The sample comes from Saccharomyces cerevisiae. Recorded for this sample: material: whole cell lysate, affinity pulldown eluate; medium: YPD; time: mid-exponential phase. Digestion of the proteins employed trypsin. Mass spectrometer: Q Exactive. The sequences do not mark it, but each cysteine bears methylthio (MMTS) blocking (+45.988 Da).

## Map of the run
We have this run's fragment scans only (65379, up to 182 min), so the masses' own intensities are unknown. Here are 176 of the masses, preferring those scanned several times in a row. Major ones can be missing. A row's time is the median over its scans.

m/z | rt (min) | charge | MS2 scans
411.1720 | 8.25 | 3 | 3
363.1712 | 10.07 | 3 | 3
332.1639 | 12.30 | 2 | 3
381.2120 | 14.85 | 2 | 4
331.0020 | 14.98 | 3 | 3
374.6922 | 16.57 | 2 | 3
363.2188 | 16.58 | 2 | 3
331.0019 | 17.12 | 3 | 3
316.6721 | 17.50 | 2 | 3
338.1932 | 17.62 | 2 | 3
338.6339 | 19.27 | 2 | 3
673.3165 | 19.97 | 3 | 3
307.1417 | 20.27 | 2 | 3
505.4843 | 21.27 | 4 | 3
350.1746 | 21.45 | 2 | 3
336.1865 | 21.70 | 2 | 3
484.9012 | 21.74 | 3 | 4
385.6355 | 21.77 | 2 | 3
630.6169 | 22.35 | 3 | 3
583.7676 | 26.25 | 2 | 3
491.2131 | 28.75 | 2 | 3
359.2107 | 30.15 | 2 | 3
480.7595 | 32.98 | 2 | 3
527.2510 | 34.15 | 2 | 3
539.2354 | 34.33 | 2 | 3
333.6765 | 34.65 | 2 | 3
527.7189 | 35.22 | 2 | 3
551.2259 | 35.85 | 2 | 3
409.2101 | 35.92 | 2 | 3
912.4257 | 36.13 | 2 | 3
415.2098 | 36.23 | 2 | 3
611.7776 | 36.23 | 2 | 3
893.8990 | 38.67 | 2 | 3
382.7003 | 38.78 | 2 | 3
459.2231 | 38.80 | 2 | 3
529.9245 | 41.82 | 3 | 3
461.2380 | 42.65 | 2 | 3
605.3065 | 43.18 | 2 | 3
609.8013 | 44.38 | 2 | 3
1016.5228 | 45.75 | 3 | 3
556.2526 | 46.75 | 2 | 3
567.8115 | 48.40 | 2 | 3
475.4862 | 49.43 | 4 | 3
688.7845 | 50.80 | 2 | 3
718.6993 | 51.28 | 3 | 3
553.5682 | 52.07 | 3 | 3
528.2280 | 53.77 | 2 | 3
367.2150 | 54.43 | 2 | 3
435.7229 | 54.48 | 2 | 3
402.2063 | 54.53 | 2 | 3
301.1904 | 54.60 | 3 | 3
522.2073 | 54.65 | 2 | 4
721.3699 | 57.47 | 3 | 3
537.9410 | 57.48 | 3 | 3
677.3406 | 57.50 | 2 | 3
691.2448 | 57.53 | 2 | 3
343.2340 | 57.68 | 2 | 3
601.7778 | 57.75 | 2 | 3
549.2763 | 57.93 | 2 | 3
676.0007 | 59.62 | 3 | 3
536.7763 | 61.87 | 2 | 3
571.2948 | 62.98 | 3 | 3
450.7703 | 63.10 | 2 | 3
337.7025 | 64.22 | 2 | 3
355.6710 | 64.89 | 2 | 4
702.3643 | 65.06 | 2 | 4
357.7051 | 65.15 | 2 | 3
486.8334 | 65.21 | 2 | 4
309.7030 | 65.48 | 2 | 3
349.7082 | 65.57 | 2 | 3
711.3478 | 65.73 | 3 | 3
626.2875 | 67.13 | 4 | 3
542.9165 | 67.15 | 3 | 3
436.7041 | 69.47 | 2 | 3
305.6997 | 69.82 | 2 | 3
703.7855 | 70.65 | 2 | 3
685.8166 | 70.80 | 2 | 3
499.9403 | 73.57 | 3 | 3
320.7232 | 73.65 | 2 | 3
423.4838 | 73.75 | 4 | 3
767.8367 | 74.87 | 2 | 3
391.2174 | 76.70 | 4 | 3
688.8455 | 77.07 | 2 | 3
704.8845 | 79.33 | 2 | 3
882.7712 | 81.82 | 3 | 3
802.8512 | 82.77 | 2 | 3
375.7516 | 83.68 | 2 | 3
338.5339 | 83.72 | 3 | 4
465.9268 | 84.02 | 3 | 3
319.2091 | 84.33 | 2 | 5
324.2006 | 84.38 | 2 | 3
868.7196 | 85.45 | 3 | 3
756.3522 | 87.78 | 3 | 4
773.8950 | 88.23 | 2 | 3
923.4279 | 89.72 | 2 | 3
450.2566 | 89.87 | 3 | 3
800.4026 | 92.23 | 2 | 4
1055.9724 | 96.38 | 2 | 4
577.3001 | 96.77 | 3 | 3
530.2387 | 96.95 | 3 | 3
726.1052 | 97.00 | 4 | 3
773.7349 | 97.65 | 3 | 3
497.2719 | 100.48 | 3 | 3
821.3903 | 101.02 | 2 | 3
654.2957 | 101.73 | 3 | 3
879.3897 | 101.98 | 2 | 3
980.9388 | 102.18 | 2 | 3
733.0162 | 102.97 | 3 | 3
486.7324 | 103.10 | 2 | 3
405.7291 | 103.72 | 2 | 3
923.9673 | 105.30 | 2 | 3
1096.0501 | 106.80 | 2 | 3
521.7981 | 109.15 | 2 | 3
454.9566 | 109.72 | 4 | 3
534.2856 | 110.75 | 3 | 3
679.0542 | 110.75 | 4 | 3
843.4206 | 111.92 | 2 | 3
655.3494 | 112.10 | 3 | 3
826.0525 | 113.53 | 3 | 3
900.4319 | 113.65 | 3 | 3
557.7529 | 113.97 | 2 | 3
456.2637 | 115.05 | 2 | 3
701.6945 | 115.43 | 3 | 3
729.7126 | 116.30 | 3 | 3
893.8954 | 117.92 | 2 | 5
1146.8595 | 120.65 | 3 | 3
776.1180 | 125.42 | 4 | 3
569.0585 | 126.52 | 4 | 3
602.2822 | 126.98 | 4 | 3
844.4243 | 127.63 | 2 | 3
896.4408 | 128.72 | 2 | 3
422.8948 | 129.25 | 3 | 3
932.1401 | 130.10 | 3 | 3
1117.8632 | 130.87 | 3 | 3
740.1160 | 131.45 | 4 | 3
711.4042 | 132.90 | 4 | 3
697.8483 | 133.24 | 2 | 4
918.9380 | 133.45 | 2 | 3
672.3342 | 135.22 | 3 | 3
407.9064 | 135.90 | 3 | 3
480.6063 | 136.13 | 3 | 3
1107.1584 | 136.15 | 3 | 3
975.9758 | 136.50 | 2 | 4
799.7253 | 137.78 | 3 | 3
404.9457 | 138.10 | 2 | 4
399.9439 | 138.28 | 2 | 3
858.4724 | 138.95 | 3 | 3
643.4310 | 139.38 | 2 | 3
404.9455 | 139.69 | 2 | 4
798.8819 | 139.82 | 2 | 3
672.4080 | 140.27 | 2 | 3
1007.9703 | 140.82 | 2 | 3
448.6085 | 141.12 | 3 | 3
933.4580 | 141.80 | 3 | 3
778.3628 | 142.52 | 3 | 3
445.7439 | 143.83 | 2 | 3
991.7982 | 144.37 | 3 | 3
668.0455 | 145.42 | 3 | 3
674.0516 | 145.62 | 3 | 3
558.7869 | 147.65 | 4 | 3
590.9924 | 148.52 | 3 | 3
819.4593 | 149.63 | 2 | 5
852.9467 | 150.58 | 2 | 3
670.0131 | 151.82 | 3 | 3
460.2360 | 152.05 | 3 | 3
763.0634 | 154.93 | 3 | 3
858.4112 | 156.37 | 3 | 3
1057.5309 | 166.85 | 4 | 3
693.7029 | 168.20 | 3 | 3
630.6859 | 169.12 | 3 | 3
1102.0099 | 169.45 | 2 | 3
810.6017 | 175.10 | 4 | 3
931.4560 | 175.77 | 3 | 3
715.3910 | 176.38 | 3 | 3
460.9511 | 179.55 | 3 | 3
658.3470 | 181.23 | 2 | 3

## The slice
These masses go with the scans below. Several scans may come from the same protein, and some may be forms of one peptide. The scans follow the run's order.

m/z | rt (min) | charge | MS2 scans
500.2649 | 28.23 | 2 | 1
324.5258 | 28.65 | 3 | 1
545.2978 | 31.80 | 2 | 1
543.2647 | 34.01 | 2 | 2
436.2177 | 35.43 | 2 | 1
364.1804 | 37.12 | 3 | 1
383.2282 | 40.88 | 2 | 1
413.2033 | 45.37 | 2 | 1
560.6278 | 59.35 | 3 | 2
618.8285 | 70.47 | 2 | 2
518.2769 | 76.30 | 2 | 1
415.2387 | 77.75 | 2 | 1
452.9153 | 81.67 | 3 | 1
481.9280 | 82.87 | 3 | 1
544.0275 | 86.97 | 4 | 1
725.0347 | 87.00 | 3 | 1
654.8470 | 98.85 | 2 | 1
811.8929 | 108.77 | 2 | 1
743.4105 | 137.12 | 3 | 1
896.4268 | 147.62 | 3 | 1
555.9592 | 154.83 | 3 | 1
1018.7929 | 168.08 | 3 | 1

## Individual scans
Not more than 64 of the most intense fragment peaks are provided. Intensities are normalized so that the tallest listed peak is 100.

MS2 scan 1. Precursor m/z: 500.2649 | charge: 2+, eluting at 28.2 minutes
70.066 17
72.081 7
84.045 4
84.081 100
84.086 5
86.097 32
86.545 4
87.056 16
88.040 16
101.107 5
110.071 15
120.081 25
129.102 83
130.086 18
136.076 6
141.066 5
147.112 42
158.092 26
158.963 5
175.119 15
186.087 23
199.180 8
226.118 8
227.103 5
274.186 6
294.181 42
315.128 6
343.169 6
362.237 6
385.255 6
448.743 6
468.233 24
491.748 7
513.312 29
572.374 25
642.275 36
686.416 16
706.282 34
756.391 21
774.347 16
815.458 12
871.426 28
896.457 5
Putative IDs:
1. KDNEGAPLR	0.99
Source protein: Protein SAN1 (SAN1, P22470)
Fragment ions: immonium K-NH3 = 84.081; immonium L/I = 86.097; y5 = 513.312; y8 = 871.426; y1-NH3 = 158.092; y7 = 756.391; immonium P = 70.066; immonium D = 88.040; immonium N = 87.056; y1 = 175.119; b2-H2O = 226.118; p-NH3^2 = 491.748; y3 = 385.255; a1 = 101.107; b2-NH3 = 227.103; immonium E-H2O = 84.045
Apparently also in the isolation window: NAENPISKK, 2+, precursor 500.77. Ions: y1 = 147.112; b2 = 186.087; b3 = 315.128; y3 = 362.237; y5 = 572.374; y6 = 686.416; y7 = 815.458

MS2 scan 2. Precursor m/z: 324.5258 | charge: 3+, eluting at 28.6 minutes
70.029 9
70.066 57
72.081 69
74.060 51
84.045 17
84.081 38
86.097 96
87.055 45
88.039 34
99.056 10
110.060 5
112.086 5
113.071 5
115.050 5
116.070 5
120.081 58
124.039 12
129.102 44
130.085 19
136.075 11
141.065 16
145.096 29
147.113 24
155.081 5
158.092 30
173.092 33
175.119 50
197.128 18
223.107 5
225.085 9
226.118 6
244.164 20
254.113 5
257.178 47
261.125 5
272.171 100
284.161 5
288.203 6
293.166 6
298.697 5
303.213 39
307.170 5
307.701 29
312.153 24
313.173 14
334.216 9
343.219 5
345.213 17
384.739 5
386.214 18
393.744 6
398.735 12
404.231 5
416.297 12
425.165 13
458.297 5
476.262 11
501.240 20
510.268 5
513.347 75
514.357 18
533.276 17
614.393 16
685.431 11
Putative IDs:
1. NATATPIKR	0.99
Source protein: Phospholipid-transporting ATPase DRS2 (DRS2, P39524)
Fragment ions: immonium L/I = 86.097; y4 = 513.347; immonium P = 70.066; immonium T = 74.060; y1 = 175.119; y4^2 = 257.178; a1 = 87.055; y2 = 303.213; immonium K-NH3 = 84.081; a2 = 158.092; y5^2 = 307.701; y5 = 614.393; y3 = 416.297; y6 = 685.431; y6-H2O^2 = 334.216; y7^2 = 393.744; y6^2 = 343.219; y7-H2O^2 = 384.739; y5-H2O^2 = 298.697; immonium R-NH3 = 112.086

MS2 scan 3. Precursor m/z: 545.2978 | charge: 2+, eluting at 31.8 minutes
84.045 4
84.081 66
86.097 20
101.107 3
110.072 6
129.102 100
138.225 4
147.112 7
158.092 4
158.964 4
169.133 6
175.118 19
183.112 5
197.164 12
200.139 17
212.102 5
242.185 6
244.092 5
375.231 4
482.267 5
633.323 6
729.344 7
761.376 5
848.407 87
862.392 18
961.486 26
Putative IDs:
1. KISQEEVTR	0.99
Source protein: tRNA pseudouridine(38/39) synthase (DEG1, P31115)
Fragment ions: y7 = 848.407; immonium K-NH3 = 84.081; y8 = 961.486; immonium L/I = 86.097; y1 = 175.118; y5 = 633.323; b2 = 242.185; y6 = 761.376; y1-NH3 = 158.092; y3 = 375.231; immonium E-H2O = 84.045; a1 = 101.107

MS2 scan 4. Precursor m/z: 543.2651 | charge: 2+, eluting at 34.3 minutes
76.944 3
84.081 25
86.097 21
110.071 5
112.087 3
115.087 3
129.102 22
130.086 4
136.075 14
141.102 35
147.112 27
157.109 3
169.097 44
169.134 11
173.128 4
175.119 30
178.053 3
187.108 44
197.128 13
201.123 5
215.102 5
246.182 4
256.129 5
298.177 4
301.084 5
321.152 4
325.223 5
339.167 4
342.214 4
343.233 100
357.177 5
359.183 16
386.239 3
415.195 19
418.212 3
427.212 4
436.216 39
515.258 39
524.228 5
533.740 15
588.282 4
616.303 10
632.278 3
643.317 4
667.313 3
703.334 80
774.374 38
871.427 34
Putative IDs:
1. DVPASTPQDR	0.99
Source protein: Protein SAN1 (SAN1, P22470)
Fragment ions: y6 = 703.334; int. PA = 169.097; a2 = 187.108; y8^2 = 436.216; y4 = 515.258; y7 = 774.374; int. PA-CO = 141.102; y8 = 871.427; y1 = 175.119; int. VP = 197.128; int. VP-CO = 169.134; y5 = 616.303; int. PAS = 256.129; b2 = 215.102; int. PAST = 357.177; y8-H2O^2 = 427.212; y1-H2O = 157.109; immonium R-NH3 = 112.087

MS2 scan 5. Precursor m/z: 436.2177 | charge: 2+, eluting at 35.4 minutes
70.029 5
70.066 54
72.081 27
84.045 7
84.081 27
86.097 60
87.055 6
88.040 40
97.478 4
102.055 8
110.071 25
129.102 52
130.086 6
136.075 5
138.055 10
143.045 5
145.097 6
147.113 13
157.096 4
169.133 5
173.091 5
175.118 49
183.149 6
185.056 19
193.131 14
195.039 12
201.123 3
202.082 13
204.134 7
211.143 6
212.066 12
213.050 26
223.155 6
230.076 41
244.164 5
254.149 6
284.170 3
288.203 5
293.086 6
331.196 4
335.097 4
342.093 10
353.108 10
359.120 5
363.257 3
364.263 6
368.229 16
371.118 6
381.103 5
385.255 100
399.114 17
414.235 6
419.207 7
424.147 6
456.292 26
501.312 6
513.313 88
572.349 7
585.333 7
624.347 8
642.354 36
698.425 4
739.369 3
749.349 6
Against scan 1, the neutral mass is about 128.09 Da lighter. Shared peaks include scan 1's y1, y3 and y5.
Putative IDs:
1. DNEGAPLR	0.99
Source protein: Protein SAN1 (SAN1, P22470)
Fragment ions: y3 = 385.255; y5 = 513.313; immonium L/I = 86.097; immonium P = 70.066; y1 = 175.118; b2 = 230.076; a1 = 88.040; y6 = 642.354; y4 = 456.292; b2-NH3 = 213.050; b4-NH3 = 399.114; y3-NH3 = 368.229; a2 = 202.082; b2-H2O = 212.066; b3-NH3 = 342.093; immonium E = 102.055; y6-H2O = 624.347; immonium E-H2O = 84.045; immonium N = 87.055; int. PL = 211.143; int. PL-CO = 183.149; b3 = 359.120; y2 = 288.203; y7-NH3 = 739.369

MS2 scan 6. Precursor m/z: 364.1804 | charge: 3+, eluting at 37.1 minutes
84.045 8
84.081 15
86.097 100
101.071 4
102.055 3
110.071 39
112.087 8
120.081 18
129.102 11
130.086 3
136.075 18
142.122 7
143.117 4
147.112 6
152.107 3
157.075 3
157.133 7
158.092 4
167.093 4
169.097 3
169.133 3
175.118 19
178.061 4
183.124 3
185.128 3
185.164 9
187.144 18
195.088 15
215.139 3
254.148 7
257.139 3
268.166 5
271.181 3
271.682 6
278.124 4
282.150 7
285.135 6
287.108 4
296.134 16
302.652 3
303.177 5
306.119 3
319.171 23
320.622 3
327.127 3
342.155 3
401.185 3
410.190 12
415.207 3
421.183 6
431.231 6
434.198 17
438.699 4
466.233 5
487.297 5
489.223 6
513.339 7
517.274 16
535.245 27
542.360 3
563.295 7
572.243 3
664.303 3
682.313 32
Putative IDs:
1. LTGHFTN(deam)GSR	0.99
Source protein: Protein SAN1 (SAN1, P22470)
Fragment ions: immonium L/I = 86.097; immonium H = 110.071; y6 = 682.313; y5 = 535.245; y3 = 319.171; y1 = 175.118; a2 = 187.144; immonium F = 120.081; y4 = 434.198; int. TGH = 296.134; int. GH = 195.088; y7^2 = 410.190; immonium R-NH3 = 112.087; b3-H2O = 254.148; y9^2 = 489.223; int. HF = 285.135; int. TGH-H2O = 278.124; y8^2 = 438.699; int. GH-CO = 167.093; y1-NH3 = 158.092; int. HF-CO = 257.139; b2 = 215.139; y6-H2O = 664.303; int. GHF = 342.155; y7-H2O^2 = 401.185

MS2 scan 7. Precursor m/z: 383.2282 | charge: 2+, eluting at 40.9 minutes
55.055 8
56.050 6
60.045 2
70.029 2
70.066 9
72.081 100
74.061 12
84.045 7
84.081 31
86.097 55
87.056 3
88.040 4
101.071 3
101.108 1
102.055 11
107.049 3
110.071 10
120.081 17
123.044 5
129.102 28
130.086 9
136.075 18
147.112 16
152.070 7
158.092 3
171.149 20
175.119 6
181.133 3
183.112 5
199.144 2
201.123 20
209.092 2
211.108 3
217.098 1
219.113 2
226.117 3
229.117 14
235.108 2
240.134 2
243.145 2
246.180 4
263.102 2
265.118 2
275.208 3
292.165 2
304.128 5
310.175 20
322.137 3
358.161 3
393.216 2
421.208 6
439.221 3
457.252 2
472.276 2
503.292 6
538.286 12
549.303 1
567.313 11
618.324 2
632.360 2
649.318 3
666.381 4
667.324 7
Putative IDs:
1. VVGTYVK	0.98
Source protein: tRNA pseudouridine(38/39) synthase (DEG1, P31115)
Fragment ions: immonium V = 72.081; immonium K-NH3 = 84.081; y1-H2O = 129.102; a2 = 171.149; immonium Y = 136.075; y1 = 147.112; immonium T = 74.061; y5 = 567.313; y1-NH3 = 130.086; int. VGTY = 421.208; int. GTY-H2O = 304.128; y2 = 246.180; y6 = 666.381; int. GTY = 322.137; b2-H2O = 181.133; b2 = 199.144; y5-H2O = 549.303; immonium K = 101.108

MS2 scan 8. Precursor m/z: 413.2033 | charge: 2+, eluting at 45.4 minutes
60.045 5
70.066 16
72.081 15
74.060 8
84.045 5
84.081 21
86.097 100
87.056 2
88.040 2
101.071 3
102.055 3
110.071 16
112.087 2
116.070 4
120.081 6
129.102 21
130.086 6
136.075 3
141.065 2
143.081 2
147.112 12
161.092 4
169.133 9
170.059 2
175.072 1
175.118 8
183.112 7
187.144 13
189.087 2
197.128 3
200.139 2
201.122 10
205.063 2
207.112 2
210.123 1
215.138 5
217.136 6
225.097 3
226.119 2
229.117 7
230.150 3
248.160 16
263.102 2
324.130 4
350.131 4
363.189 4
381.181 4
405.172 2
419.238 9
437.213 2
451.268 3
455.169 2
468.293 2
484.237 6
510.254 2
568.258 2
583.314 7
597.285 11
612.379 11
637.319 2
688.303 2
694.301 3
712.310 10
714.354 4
Putative IDs:
1. LDSFDTK	0.99
Source protein: Large ribosomal subunit protein bL12m (MNP1, P53163)
Fragment ions: immonium L/I = 86.097; y1-H2O = 129.102; immonium K-NH3 = 84.081; y2 = 248.160; y1 = 147.112; y5 = 597.285; a2 = 201.122; y6 = 712.310; immonium T = 74.060; b2 = 229.117; y1-NH3 = 130.086; immonium F = 120.081; immonium S = 60.045; int. DSF = 350.131; y3 = 363.189; y6-H2O = 694.301; y2-H2O = 230.150; immonium D = 88.040; y4 = 510.254; int. FD = 263.102

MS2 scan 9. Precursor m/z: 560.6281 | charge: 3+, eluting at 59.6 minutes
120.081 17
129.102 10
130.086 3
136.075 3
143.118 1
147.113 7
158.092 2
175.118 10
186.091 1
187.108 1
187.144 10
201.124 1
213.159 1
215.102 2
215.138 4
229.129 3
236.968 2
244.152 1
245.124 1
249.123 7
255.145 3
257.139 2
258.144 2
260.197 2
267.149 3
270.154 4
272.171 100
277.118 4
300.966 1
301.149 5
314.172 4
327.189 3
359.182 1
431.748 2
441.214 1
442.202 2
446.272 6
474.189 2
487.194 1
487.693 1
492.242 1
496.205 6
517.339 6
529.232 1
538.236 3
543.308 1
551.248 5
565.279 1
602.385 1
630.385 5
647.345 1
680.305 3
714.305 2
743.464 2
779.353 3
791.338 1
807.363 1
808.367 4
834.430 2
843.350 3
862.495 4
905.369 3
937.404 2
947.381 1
Putative IDs:
1. KVTSTLLEQDTSTEK	0.90
Source protein: Proteasome subunit alpha type-3 (PRE9, P23638)
Fragment ions: y1-H2O = 129.102; y1 = 147.113; b6 = 630.385; y7 = 808.367; y6 = 680.305; y1-NH3 = 130.086; b7 = 743.464; y2-H2O = 258.144; y8 = 937.404; y5 = 565.279; y7-NH3 = 791.338; a6 = 602.385

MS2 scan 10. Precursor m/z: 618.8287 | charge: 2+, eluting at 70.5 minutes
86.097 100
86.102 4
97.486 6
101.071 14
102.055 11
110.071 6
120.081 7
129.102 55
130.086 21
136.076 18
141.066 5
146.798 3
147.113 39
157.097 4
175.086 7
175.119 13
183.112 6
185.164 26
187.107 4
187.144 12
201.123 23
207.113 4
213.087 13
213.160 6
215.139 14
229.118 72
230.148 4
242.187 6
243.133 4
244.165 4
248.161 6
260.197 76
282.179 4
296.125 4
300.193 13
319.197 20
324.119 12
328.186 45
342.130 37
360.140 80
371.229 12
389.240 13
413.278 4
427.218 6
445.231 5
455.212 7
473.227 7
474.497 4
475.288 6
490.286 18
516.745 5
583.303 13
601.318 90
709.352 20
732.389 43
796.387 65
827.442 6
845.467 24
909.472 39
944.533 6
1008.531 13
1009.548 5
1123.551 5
Putative IDs:
1. IDVISSM(ox)GVATK	0.99
Source protein: tRNA threonylcarbamoyladenosine dehydratase 1 (TCD1, P38756)
Fragment ions: immonium L/I = 86.097; b2 = 229.118; y8 = 796.387; y1-H2O = 129.102; b3 = 328.186; y8-CH4SO = 732.389; y9 = 909.472; y1 = 147.113; y9-CH4SO = 845.467; a2 = 201.123; y1-NH3 = 130.086; y3 = 319.197; y7 = 709.352; a3 = 300.193; y10 = 1008.531; y10-CH4SO = 944.533; y2 = 248.161; y5 = 475.288; y11 = 1123.551; y2-H2O = 230.148

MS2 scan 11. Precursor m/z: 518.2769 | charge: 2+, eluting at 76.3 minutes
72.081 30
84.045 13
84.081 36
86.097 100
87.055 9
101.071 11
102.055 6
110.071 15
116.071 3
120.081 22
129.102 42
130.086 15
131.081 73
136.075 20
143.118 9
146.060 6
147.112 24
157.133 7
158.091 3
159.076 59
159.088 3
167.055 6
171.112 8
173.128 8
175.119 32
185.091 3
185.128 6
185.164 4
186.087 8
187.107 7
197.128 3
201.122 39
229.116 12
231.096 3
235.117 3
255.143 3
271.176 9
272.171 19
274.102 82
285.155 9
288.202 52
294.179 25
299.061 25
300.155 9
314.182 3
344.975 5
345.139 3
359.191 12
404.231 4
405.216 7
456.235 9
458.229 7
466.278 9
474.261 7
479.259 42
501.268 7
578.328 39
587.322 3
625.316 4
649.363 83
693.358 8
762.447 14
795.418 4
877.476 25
Putative IDs:
1. SADIAVGQFK	0.99
Source protein: Phospholipid-transporting ATPase DRS2 (DRS2, P39524)
Fragment ions: immonium L/I = 86.097; y6 = 649.363; b3 = 274.102; a2 = 131.081; b2 = 159.076; y4 = 479.259; y1-H2O = 129.102; y5 = 578.328; int. DI-CO = 201.122; immonium K-NH3 = 84.081; immonium V = 72.081; y8 = 877.476; y2 = 294.179; y1 = 147.112; immonium F = 120.081; y1-NH3 = 130.086; y7 = 762.447; immonium Q-NH3 = 84.045; int. DI = 229.116; immonium Q = 101.071; int. AV-CO = 143.118; int. ADI = 300.155; int. VGQ = 285.155; int. AV = 171.112; int. GQ = 186.087; y3-NH3 = 405.216; int. IA-CO = 157.133; int. IA = 185.128; int. GQ-CO = 158.091

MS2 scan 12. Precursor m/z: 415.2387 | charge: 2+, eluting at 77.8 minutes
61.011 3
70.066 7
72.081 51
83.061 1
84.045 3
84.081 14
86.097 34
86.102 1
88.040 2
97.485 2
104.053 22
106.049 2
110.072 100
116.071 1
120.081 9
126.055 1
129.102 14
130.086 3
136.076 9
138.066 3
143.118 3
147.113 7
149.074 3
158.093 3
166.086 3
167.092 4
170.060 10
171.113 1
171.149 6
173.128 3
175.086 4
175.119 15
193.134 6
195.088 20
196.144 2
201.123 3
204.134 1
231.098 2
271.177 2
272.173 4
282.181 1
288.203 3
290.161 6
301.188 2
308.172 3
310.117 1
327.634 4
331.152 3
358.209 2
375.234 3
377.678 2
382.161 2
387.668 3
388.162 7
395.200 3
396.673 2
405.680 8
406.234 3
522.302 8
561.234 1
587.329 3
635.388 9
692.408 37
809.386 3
Putative IDs:
1. HGLFSIR	0.99
Source protein: E3 ubiquitin-protein ligase DMA2 (DMA2, P53924) (or a close relative)
Fragment ions: immonium H = 110.072; y6 = 692.408; immonium L/I = 86.097; b2 = 195.088; y1 = 175.119; immonium F = 120.081; y5 = 635.388; y4 = 522.302; b3-H2O = 290.161; a2 = 167.092; int. GL-CO = 143.118; y1-NH3 = 158.093; b3 = 308.172; int. SI = 201.123; p-H2O^2 = 406.234; int. SI-CO = 173.128; y3 = 375.234; y2 = 288.203; y3-NH3 = 358.209; y2-NH3 = 271.177; int. GL = 171.113

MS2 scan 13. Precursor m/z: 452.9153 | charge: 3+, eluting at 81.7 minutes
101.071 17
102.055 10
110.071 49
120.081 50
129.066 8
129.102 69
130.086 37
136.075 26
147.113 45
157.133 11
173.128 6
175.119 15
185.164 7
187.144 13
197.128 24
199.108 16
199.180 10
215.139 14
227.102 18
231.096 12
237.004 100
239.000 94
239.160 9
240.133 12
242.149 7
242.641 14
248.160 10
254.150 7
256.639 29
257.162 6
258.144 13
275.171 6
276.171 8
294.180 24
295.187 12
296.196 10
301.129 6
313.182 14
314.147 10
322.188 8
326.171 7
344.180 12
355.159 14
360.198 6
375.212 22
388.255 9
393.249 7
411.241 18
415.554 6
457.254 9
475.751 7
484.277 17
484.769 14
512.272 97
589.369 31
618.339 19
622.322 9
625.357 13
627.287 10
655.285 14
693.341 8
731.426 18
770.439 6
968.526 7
Putative IDs:
1. IPEQYHPVVFK	0.99
Source protein: E3 ubiquitin-protein ligase DMA2 (DMA2, P53924)
Fragment ions: y1-H2O = 129.102; immonium F = 120.081; immonium H = 110.071; y1 = 147.113; y1-NH3 = 130.086; y5 = 589.369; immonium Y = 136.075; y3^2 = 197.128; y2 = 294.180; immonium Q = 101.071; int. PEQYH = 655.285; int. PEQ = 355.159; y5^2 = 295.187; immonium E = 102.055; int. PVV = 296.196; y10^2 = 622.322; y2-H2O = 276.171; y3 = 393.249

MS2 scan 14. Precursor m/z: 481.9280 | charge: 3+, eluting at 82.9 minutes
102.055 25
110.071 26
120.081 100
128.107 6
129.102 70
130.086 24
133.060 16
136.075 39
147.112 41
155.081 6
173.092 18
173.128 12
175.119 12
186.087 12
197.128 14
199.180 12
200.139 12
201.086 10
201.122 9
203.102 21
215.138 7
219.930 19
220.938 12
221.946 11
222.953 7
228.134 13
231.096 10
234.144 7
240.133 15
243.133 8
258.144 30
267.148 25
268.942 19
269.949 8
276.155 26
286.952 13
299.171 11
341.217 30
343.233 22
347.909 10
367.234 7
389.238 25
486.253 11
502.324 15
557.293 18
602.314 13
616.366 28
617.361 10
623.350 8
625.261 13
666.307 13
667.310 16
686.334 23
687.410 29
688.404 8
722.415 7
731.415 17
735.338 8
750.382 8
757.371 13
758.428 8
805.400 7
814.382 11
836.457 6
Putative IDs:
1. AEKLDEAANLIEK	0.99
Source protein: Phospholipid-transporting ATPase DRS2 (DRS2, P39524)
Fragment ions: y1-H2O = 129.102; y1 = 147.112; int. NLI = 341.217; y2-H2O = 258.144; y6 = 687.410; y5 = 616.366; y2 = 276.155; immonium E = 102.055; y3 = 389.238; y1-NH3 = 130.086; b6 = 686.334; a2 = 173.092; b5 = 557.293; y4 = 502.324; b7 = 757.371; int. EKLD = 486.253; int. ANL = 299.171; b2 = 201.086

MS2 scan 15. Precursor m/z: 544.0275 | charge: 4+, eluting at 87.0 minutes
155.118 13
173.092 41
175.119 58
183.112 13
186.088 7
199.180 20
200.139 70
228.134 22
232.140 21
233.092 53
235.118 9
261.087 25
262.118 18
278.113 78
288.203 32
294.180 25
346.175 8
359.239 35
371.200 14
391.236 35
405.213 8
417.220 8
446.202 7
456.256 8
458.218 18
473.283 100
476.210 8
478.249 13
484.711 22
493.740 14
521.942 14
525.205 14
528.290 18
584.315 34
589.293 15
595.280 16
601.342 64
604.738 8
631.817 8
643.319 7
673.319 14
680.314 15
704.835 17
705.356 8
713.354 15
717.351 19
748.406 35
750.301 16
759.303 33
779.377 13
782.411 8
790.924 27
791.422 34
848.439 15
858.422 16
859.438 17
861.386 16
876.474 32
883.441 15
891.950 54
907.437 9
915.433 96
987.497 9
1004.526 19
Putative IDs:
1. YNISDSRPHVQQFQNAIR	0.99
Source protein: Phospholipid-transporting ATPase DRS2 (DRS2, P39524)
Fragment ions: y4 = 473.283; b8-H2O = 915.433; b2 = 278.113; int. NI-CO = 200.139; y5 = 601.342; y1 = 175.119; y15^2 = 891.950; y6 = 748.406; y3 = 359.239; y13^2 iso1 = 791.422; y5-NH3 = 584.315; y2 = 288.203; y7 = 876.474; y13^2 = 790.924; b2-NH3 = 261.087; int. NI = 228.134; y8 = 1004.526; b8-H2O^2 = 458.218; y7-NH3 = 859.438; b12-NH3^2 = 704.835; y15-NH3^2 = 883.441; b12^2 = 713.354; y14^2 = 848.439; int. SRPH = 478.249; int. PH = 235.118; y8-NH3 = 987.497; y4-NH3 = 456.256; y13-NH3^2 = 782.411; int. NA = 186.088; int. SDSR = 446.202

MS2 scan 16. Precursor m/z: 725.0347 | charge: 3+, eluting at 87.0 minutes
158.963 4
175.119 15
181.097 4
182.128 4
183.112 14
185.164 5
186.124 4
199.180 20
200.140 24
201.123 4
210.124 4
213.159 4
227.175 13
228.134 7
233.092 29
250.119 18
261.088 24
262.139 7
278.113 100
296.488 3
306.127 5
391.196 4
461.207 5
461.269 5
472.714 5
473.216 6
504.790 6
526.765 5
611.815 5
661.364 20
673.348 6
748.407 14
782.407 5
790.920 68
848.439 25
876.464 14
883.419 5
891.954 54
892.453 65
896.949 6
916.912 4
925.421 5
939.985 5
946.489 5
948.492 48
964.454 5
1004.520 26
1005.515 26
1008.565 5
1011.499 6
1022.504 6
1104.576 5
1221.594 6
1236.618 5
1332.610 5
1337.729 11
The same neutral mass as scan 15, in a different charge state and at about the same time. Recurring here: scan 15's b2, y1, y6, y7, y8, y13^2, y14^2 and y15^2.
Putative IDs:
1. YNISDSRPHVQQFQNAIR	0.99
Source protein: Phospholipid-transporting ATPase DRS2 (DRS2, P39524)
Fragment ions: b2 = 278.113; y13^2 = 790.920; y15^2 iso1 = 892.453; y15^2 = 891.954; y16^2 = 948.492; y17^2 = 1005.515; y8 = 1004.520; y14^2 = 848.439; int. NI-CO = 200.140; b2-NH3 = 261.088; a2 = 250.119; y1 = 175.119; int. IS-H2O = 183.112; y7 = 876.464; y6 = 748.407; int. NI = 228.134; y13-NH3^2 = 782.407; b4-NH3 = 461.207; y16-NH3^2 = 939.985; int. IS = 201.123; b3 = 391.196

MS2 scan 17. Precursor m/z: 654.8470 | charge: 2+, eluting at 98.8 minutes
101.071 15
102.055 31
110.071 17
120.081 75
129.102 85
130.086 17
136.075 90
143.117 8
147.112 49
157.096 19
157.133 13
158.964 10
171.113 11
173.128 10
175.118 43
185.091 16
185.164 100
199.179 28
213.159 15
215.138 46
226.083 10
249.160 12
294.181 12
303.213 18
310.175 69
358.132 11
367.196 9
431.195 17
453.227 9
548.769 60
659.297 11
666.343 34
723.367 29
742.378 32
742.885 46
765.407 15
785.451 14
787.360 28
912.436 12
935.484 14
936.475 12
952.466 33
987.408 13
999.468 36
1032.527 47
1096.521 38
Putative IDs:
1. LVPSM(ox)VLQDYK	0.99
Source protein: tRNA pseudouridine(38/39) synthase (DEG1, P31115)
Fragment ions: a2 = 185.164; immonium Y = 136.075; y1-H2O = 129.102; y2 = 310.175; y9^2 = 548.769; y1 = 147.112; y9-CH4SO = 1032.527; y9 = 1096.521; y8 = 999.468; y5 = 666.343; int. VPSM(ox) = 431.195; y1-NH3 = 130.086; b2 = 213.159; y6 = 765.407; immonium Q = 101.071; y8-CH4SO = 935.484; y7 = 912.436

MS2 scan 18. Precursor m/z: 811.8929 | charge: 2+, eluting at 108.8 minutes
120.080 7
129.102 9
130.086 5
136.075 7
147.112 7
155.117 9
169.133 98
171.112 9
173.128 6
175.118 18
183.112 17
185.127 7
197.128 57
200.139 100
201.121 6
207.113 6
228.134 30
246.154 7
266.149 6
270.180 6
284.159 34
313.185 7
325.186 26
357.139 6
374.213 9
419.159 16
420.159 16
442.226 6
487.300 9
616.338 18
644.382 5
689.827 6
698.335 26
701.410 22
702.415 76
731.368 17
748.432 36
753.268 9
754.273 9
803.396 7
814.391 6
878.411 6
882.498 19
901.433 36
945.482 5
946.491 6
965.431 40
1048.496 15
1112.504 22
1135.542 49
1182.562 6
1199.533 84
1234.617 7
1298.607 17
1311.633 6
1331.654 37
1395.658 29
Putative IDs:
1. NLPVSFSM(ox)DEIQAR	0.99
Source protein: Trafficking protein particle complex II-specific subunit 130 (TRS130, Q03660)
Fragment ions: a2 = 200.139; int. PV-CO = 169.133; y10 = 1199.533; int. PV = 197.128; y10-CH4SO = 1135.542; y8 = 965.431; y12-CH4SO = 1331.654; y8-CH4SO = 901.433; int. PVS = 284.159; b2 = 228.134; y12 = 1395.658; b3 = 325.186; y12^2 = 698.335; y9 = 1112.504; y5 = 616.338; y1 = 175.118; y6 = 731.368; y11 = 1298.607; y4 = 487.300; y3 = 374.213; int. IQA = 313.185; y2 = 246.154; immonium F = 120.080; y12-NH3^2 = 689.827; int. EIQA = 442.226; int. PVS-H2O = 266.149; y7 = 878.411

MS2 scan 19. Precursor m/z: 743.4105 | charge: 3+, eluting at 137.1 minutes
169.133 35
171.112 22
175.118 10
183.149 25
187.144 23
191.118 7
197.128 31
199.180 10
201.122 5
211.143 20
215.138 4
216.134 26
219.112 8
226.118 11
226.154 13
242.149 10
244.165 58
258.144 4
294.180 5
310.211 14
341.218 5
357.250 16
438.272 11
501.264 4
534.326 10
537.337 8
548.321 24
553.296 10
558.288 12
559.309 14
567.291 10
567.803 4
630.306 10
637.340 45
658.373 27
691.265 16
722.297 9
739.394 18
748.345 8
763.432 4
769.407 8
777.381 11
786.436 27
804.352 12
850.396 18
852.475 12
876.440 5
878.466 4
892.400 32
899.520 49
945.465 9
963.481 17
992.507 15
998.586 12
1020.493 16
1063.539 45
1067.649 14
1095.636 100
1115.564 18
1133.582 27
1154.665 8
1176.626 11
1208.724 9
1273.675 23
Putative IDs:
1. GISKDEFDKLPVLQVSDLPK	0.99
Source protein: Protein SAN1 (SAN1, P22470)
Fragment ions: y10 = 1095.636; y2 = 244.165; y8 = 899.520; int. PV-CO = 169.133; b8 = 892.400; int. PV = 197.128; y6 = 658.373; b10 = 1133.582; y7 = 786.436; int. SK = 216.134; int. LP-CO = 183.149; y10^2 = 548.321; b2 = 171.112; int. LP = 211.143; b10-H2O = 1115.564; b9 = 1020.493; y3 = 357.250; y5 = 559.309; int. LPV = 310.211; y2-H2O = 226.154; y9 = 998.586; b10-H2O^2 = 558.288; int. PVLQ = 438.272; b7 = 777.381; b10^2 = 567.291; b6 = 630.306; int. LQ = 242.149; y11 = 1208.724; y7-NH3 = 769.407; int. PVLQV = 537.337; int. IS = 201.122; int. VLQ = 341.218; b5 = 501.264; b3 = 258.144
Apparently also in the isolation window: TLPLANDEVQLFK, 2+, precursor 744.41. Ions: b2 = 215.138; y2 = 294.180; y6 = 763.432; y7 = 878.466; y8 = 992.507; y9 = 1063.539; y10 = 1176.626; y11 = 1273.675

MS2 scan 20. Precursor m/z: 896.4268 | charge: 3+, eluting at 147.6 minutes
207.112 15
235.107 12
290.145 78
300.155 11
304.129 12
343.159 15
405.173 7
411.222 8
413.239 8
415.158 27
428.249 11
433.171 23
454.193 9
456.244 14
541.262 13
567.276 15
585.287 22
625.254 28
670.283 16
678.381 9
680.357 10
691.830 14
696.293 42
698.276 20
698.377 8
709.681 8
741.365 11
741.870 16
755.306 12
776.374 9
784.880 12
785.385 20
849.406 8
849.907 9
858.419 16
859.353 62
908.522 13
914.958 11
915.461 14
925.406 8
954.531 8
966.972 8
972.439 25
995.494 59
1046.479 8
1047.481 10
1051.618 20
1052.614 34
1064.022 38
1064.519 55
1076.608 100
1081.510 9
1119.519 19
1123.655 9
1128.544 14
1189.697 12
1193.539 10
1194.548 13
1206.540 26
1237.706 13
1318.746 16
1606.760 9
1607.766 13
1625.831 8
Putative IDs:
1. (pyro)-QGYTQHGGLRPFGVSFIYAGYDDR	0.99
Source protein: Proteasome subunit alpha type-3 (PRE9, P23638)
Fragment ions: y2 = 290.145; y7 = 859.353; y18^2 = 995.494; y19^2 iso1 = 1064.519; y6 = 696.293; y19^2 = 1064.022; y5 = 625.254; b4-H2O = 415.158; y10 = 1206.540; y8 = 972.439; b4 = 433.171; b15^2 iso1 = 785.385; b6 = 698.276; y9 = 1119.519; b14^2 iso1 = 741.870; b16^2 = 858.419; int. SF-CO = 207.112; b17^2 iso1 = 915.461; b13^2 = 691.830; y14 iso1 = 1607.766; b10^2 = 541.262; b15^2 = 784.880; int. SF = 235.107; a3 = 304.129; b7 = 755.306; b14^2 = 741.365; b17^2 = 914.958; y14 = 1606.760; b10 = 1081.510; b16-NH3^2 = 849.907; b15-NH3^2 = 776.374; b9 = 925.406; y17^2 = 966.972; b16-H2O^2 = 849.406; y3 = 405.173

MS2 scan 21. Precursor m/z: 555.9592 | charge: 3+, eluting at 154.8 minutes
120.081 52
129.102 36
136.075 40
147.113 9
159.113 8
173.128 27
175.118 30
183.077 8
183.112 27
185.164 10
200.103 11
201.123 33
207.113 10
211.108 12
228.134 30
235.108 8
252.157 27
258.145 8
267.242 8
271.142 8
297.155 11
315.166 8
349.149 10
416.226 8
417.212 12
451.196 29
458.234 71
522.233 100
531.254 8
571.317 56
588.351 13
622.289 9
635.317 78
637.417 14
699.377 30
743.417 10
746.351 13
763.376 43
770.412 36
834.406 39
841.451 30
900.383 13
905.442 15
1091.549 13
Putative IDs:
1. LNSFISVAAQLAM(ox)ER	0.99
Source protein: Protein SAN1 (SAN1, P22470)
Fragment ions: y4 = 522.233; y5 = 635.317; y4-CH4SO = 458.234; y5-CH4SO = 571.317; immonium F = 120.081; y6 = 763.376; y7 = 834.406; y7-CH4SO = 770.412; int. IS = 201.123; y8-CH4SO = 841.451; b2 = 228.134; y6-CH4SO = 699.377; y1 = 175.118; y3 = 451.196; int. IS-H2O = 183.112; int. IS-CO = 173.128; y8 = 905.442; y6-NH3 = 746.351; y10 = 1091.549; b2-NH3 = 211.108; int. AQ = 200.103; b3-H2O = 297.155; int. NSF = 349.149; int. SF-CO = 207.113; int. SF = 235.108; int. AAQ = 271.142; int. SVA = 258.145; b3 = 315.166

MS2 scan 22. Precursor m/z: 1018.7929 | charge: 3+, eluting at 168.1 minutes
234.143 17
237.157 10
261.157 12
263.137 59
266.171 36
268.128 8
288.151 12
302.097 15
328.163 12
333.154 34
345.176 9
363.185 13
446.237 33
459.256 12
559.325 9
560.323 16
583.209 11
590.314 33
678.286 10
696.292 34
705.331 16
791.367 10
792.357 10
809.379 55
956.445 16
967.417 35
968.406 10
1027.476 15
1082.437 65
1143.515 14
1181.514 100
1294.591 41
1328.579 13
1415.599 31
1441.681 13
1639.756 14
Putative IDs:
1. ENSHDLIFADGESPTFIVDCLDNLESK	0.99
Source protein: tRNA threonylcarbamoyladenosine dehydratase 1 (TCD1, P38756)
Fragment ions: y10 = 1181.514; y9 = 1082.437; b7 = 809.379; y11 = 1294.591; y8 = 967.417; b6 = 696.292; y5 = 590.314; b13 = 1415.599; y2 = 234.143; b8 = 956.445; y6 = 705.331; b9 = 1027.476; int. DGE = 302.097; y14 = 1639.756; y3 = 363.185; b12 = 1328.579; y12 = 1441.681; int. IF = 261.157; int. PTFI = 459.256; b5 = 583.209; b6-H2O = 678.286; b7-H2O = 791.367; b7-NH3 = 792.357; y3-H2O = 345.176

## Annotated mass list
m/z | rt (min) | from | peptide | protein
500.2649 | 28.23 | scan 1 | KDNEGAPLR | SAN1
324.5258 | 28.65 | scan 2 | NATATPIKR | DRS2
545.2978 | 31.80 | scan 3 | KISQEEVTR | DEG1
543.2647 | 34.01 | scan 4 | DVPASTPQDR | SAN1
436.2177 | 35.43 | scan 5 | DNEGAPLR | SAN1
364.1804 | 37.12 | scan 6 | LTGHFTN(deam)GSR | SAN1
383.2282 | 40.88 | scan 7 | VVGTYVK | DEG1
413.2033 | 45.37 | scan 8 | LDSFDTK | MNP1
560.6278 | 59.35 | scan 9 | KVTSTLLEQDTSTEK | PRE9
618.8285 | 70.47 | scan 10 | IDVISSM(ox)GVATK | TCD1
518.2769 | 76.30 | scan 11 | SADIAVGQFK | DRS2
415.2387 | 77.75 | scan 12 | HGLFSIR | DMA2 (or a close relative)
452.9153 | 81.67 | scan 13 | IPEQYHPVVFK | DMA2
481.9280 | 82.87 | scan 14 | AEKLDEAANLIEK | DRS2
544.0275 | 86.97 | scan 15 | YNISDSRPHVQQFQNAIR | DRS2
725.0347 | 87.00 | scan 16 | YNISDSRPHVQQFQNAIR | DRS2
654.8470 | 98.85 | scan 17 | LVPSM(ox)VLQDYK | DEG1
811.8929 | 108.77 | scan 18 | NLPVSFSM(ox)DEIQAR | TRS130
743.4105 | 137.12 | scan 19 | GISKDEFDKLPVLQVSDLPK | SAN1
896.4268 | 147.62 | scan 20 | (pyro)-QGYTQHGGLRPFGVSFIYAGYDDR | PRE9
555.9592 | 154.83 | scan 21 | LNSFISVAAQLAM(ox)ER | SAN1
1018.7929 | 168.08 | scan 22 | ENSHDLIFADGESPTFIVDCLDNLESK | TCD1

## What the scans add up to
- Scans 1, 4, 5, 6, 19 and 21: 6 peptides of Protein SAN1 (SAN1, P22470). These scans cover residues 106-130, 140-159, 200-208 and 512-521 of its 610 residues.
- Scans 2, 11, 14, 15 and 16: 4 peptides of Phospholipid-transporting ATPase DRS2 (DRS2, P39524). These scans cover residues 429-437, 787-799, 982-991 and 1244-1261 of its 1355 residues.
- Scans 3, 7 and 17: 3 peptides of tRNA pseudouridine(38/39) synthase (DEG1, P31115). These scans cover residues 66-74, 133-143 and 410-416 of its 442 residues.
- Scans 9 and 20: 2 peptides of Proteasome subunit alpha type-3 (PRE9, P23638). These scans cover residues 51-65 and 120-143 of its 258 residues.
- Scans 10 and 22: 2 peptides of tRNA threonylcarbamoyladenosine dehydratase 1 (TCD1, P38756). These scans cover residues 156-182 and 194-205 of its 429 residues.
- Scans 12 and 13: 2 peptides of E3 ubiquitin-protein ligase DMA2 (DMA2, P53924). These scans cover residues 259-265 and 311-321 of its 522 residues. 1 of the peptides could also come from a close relative.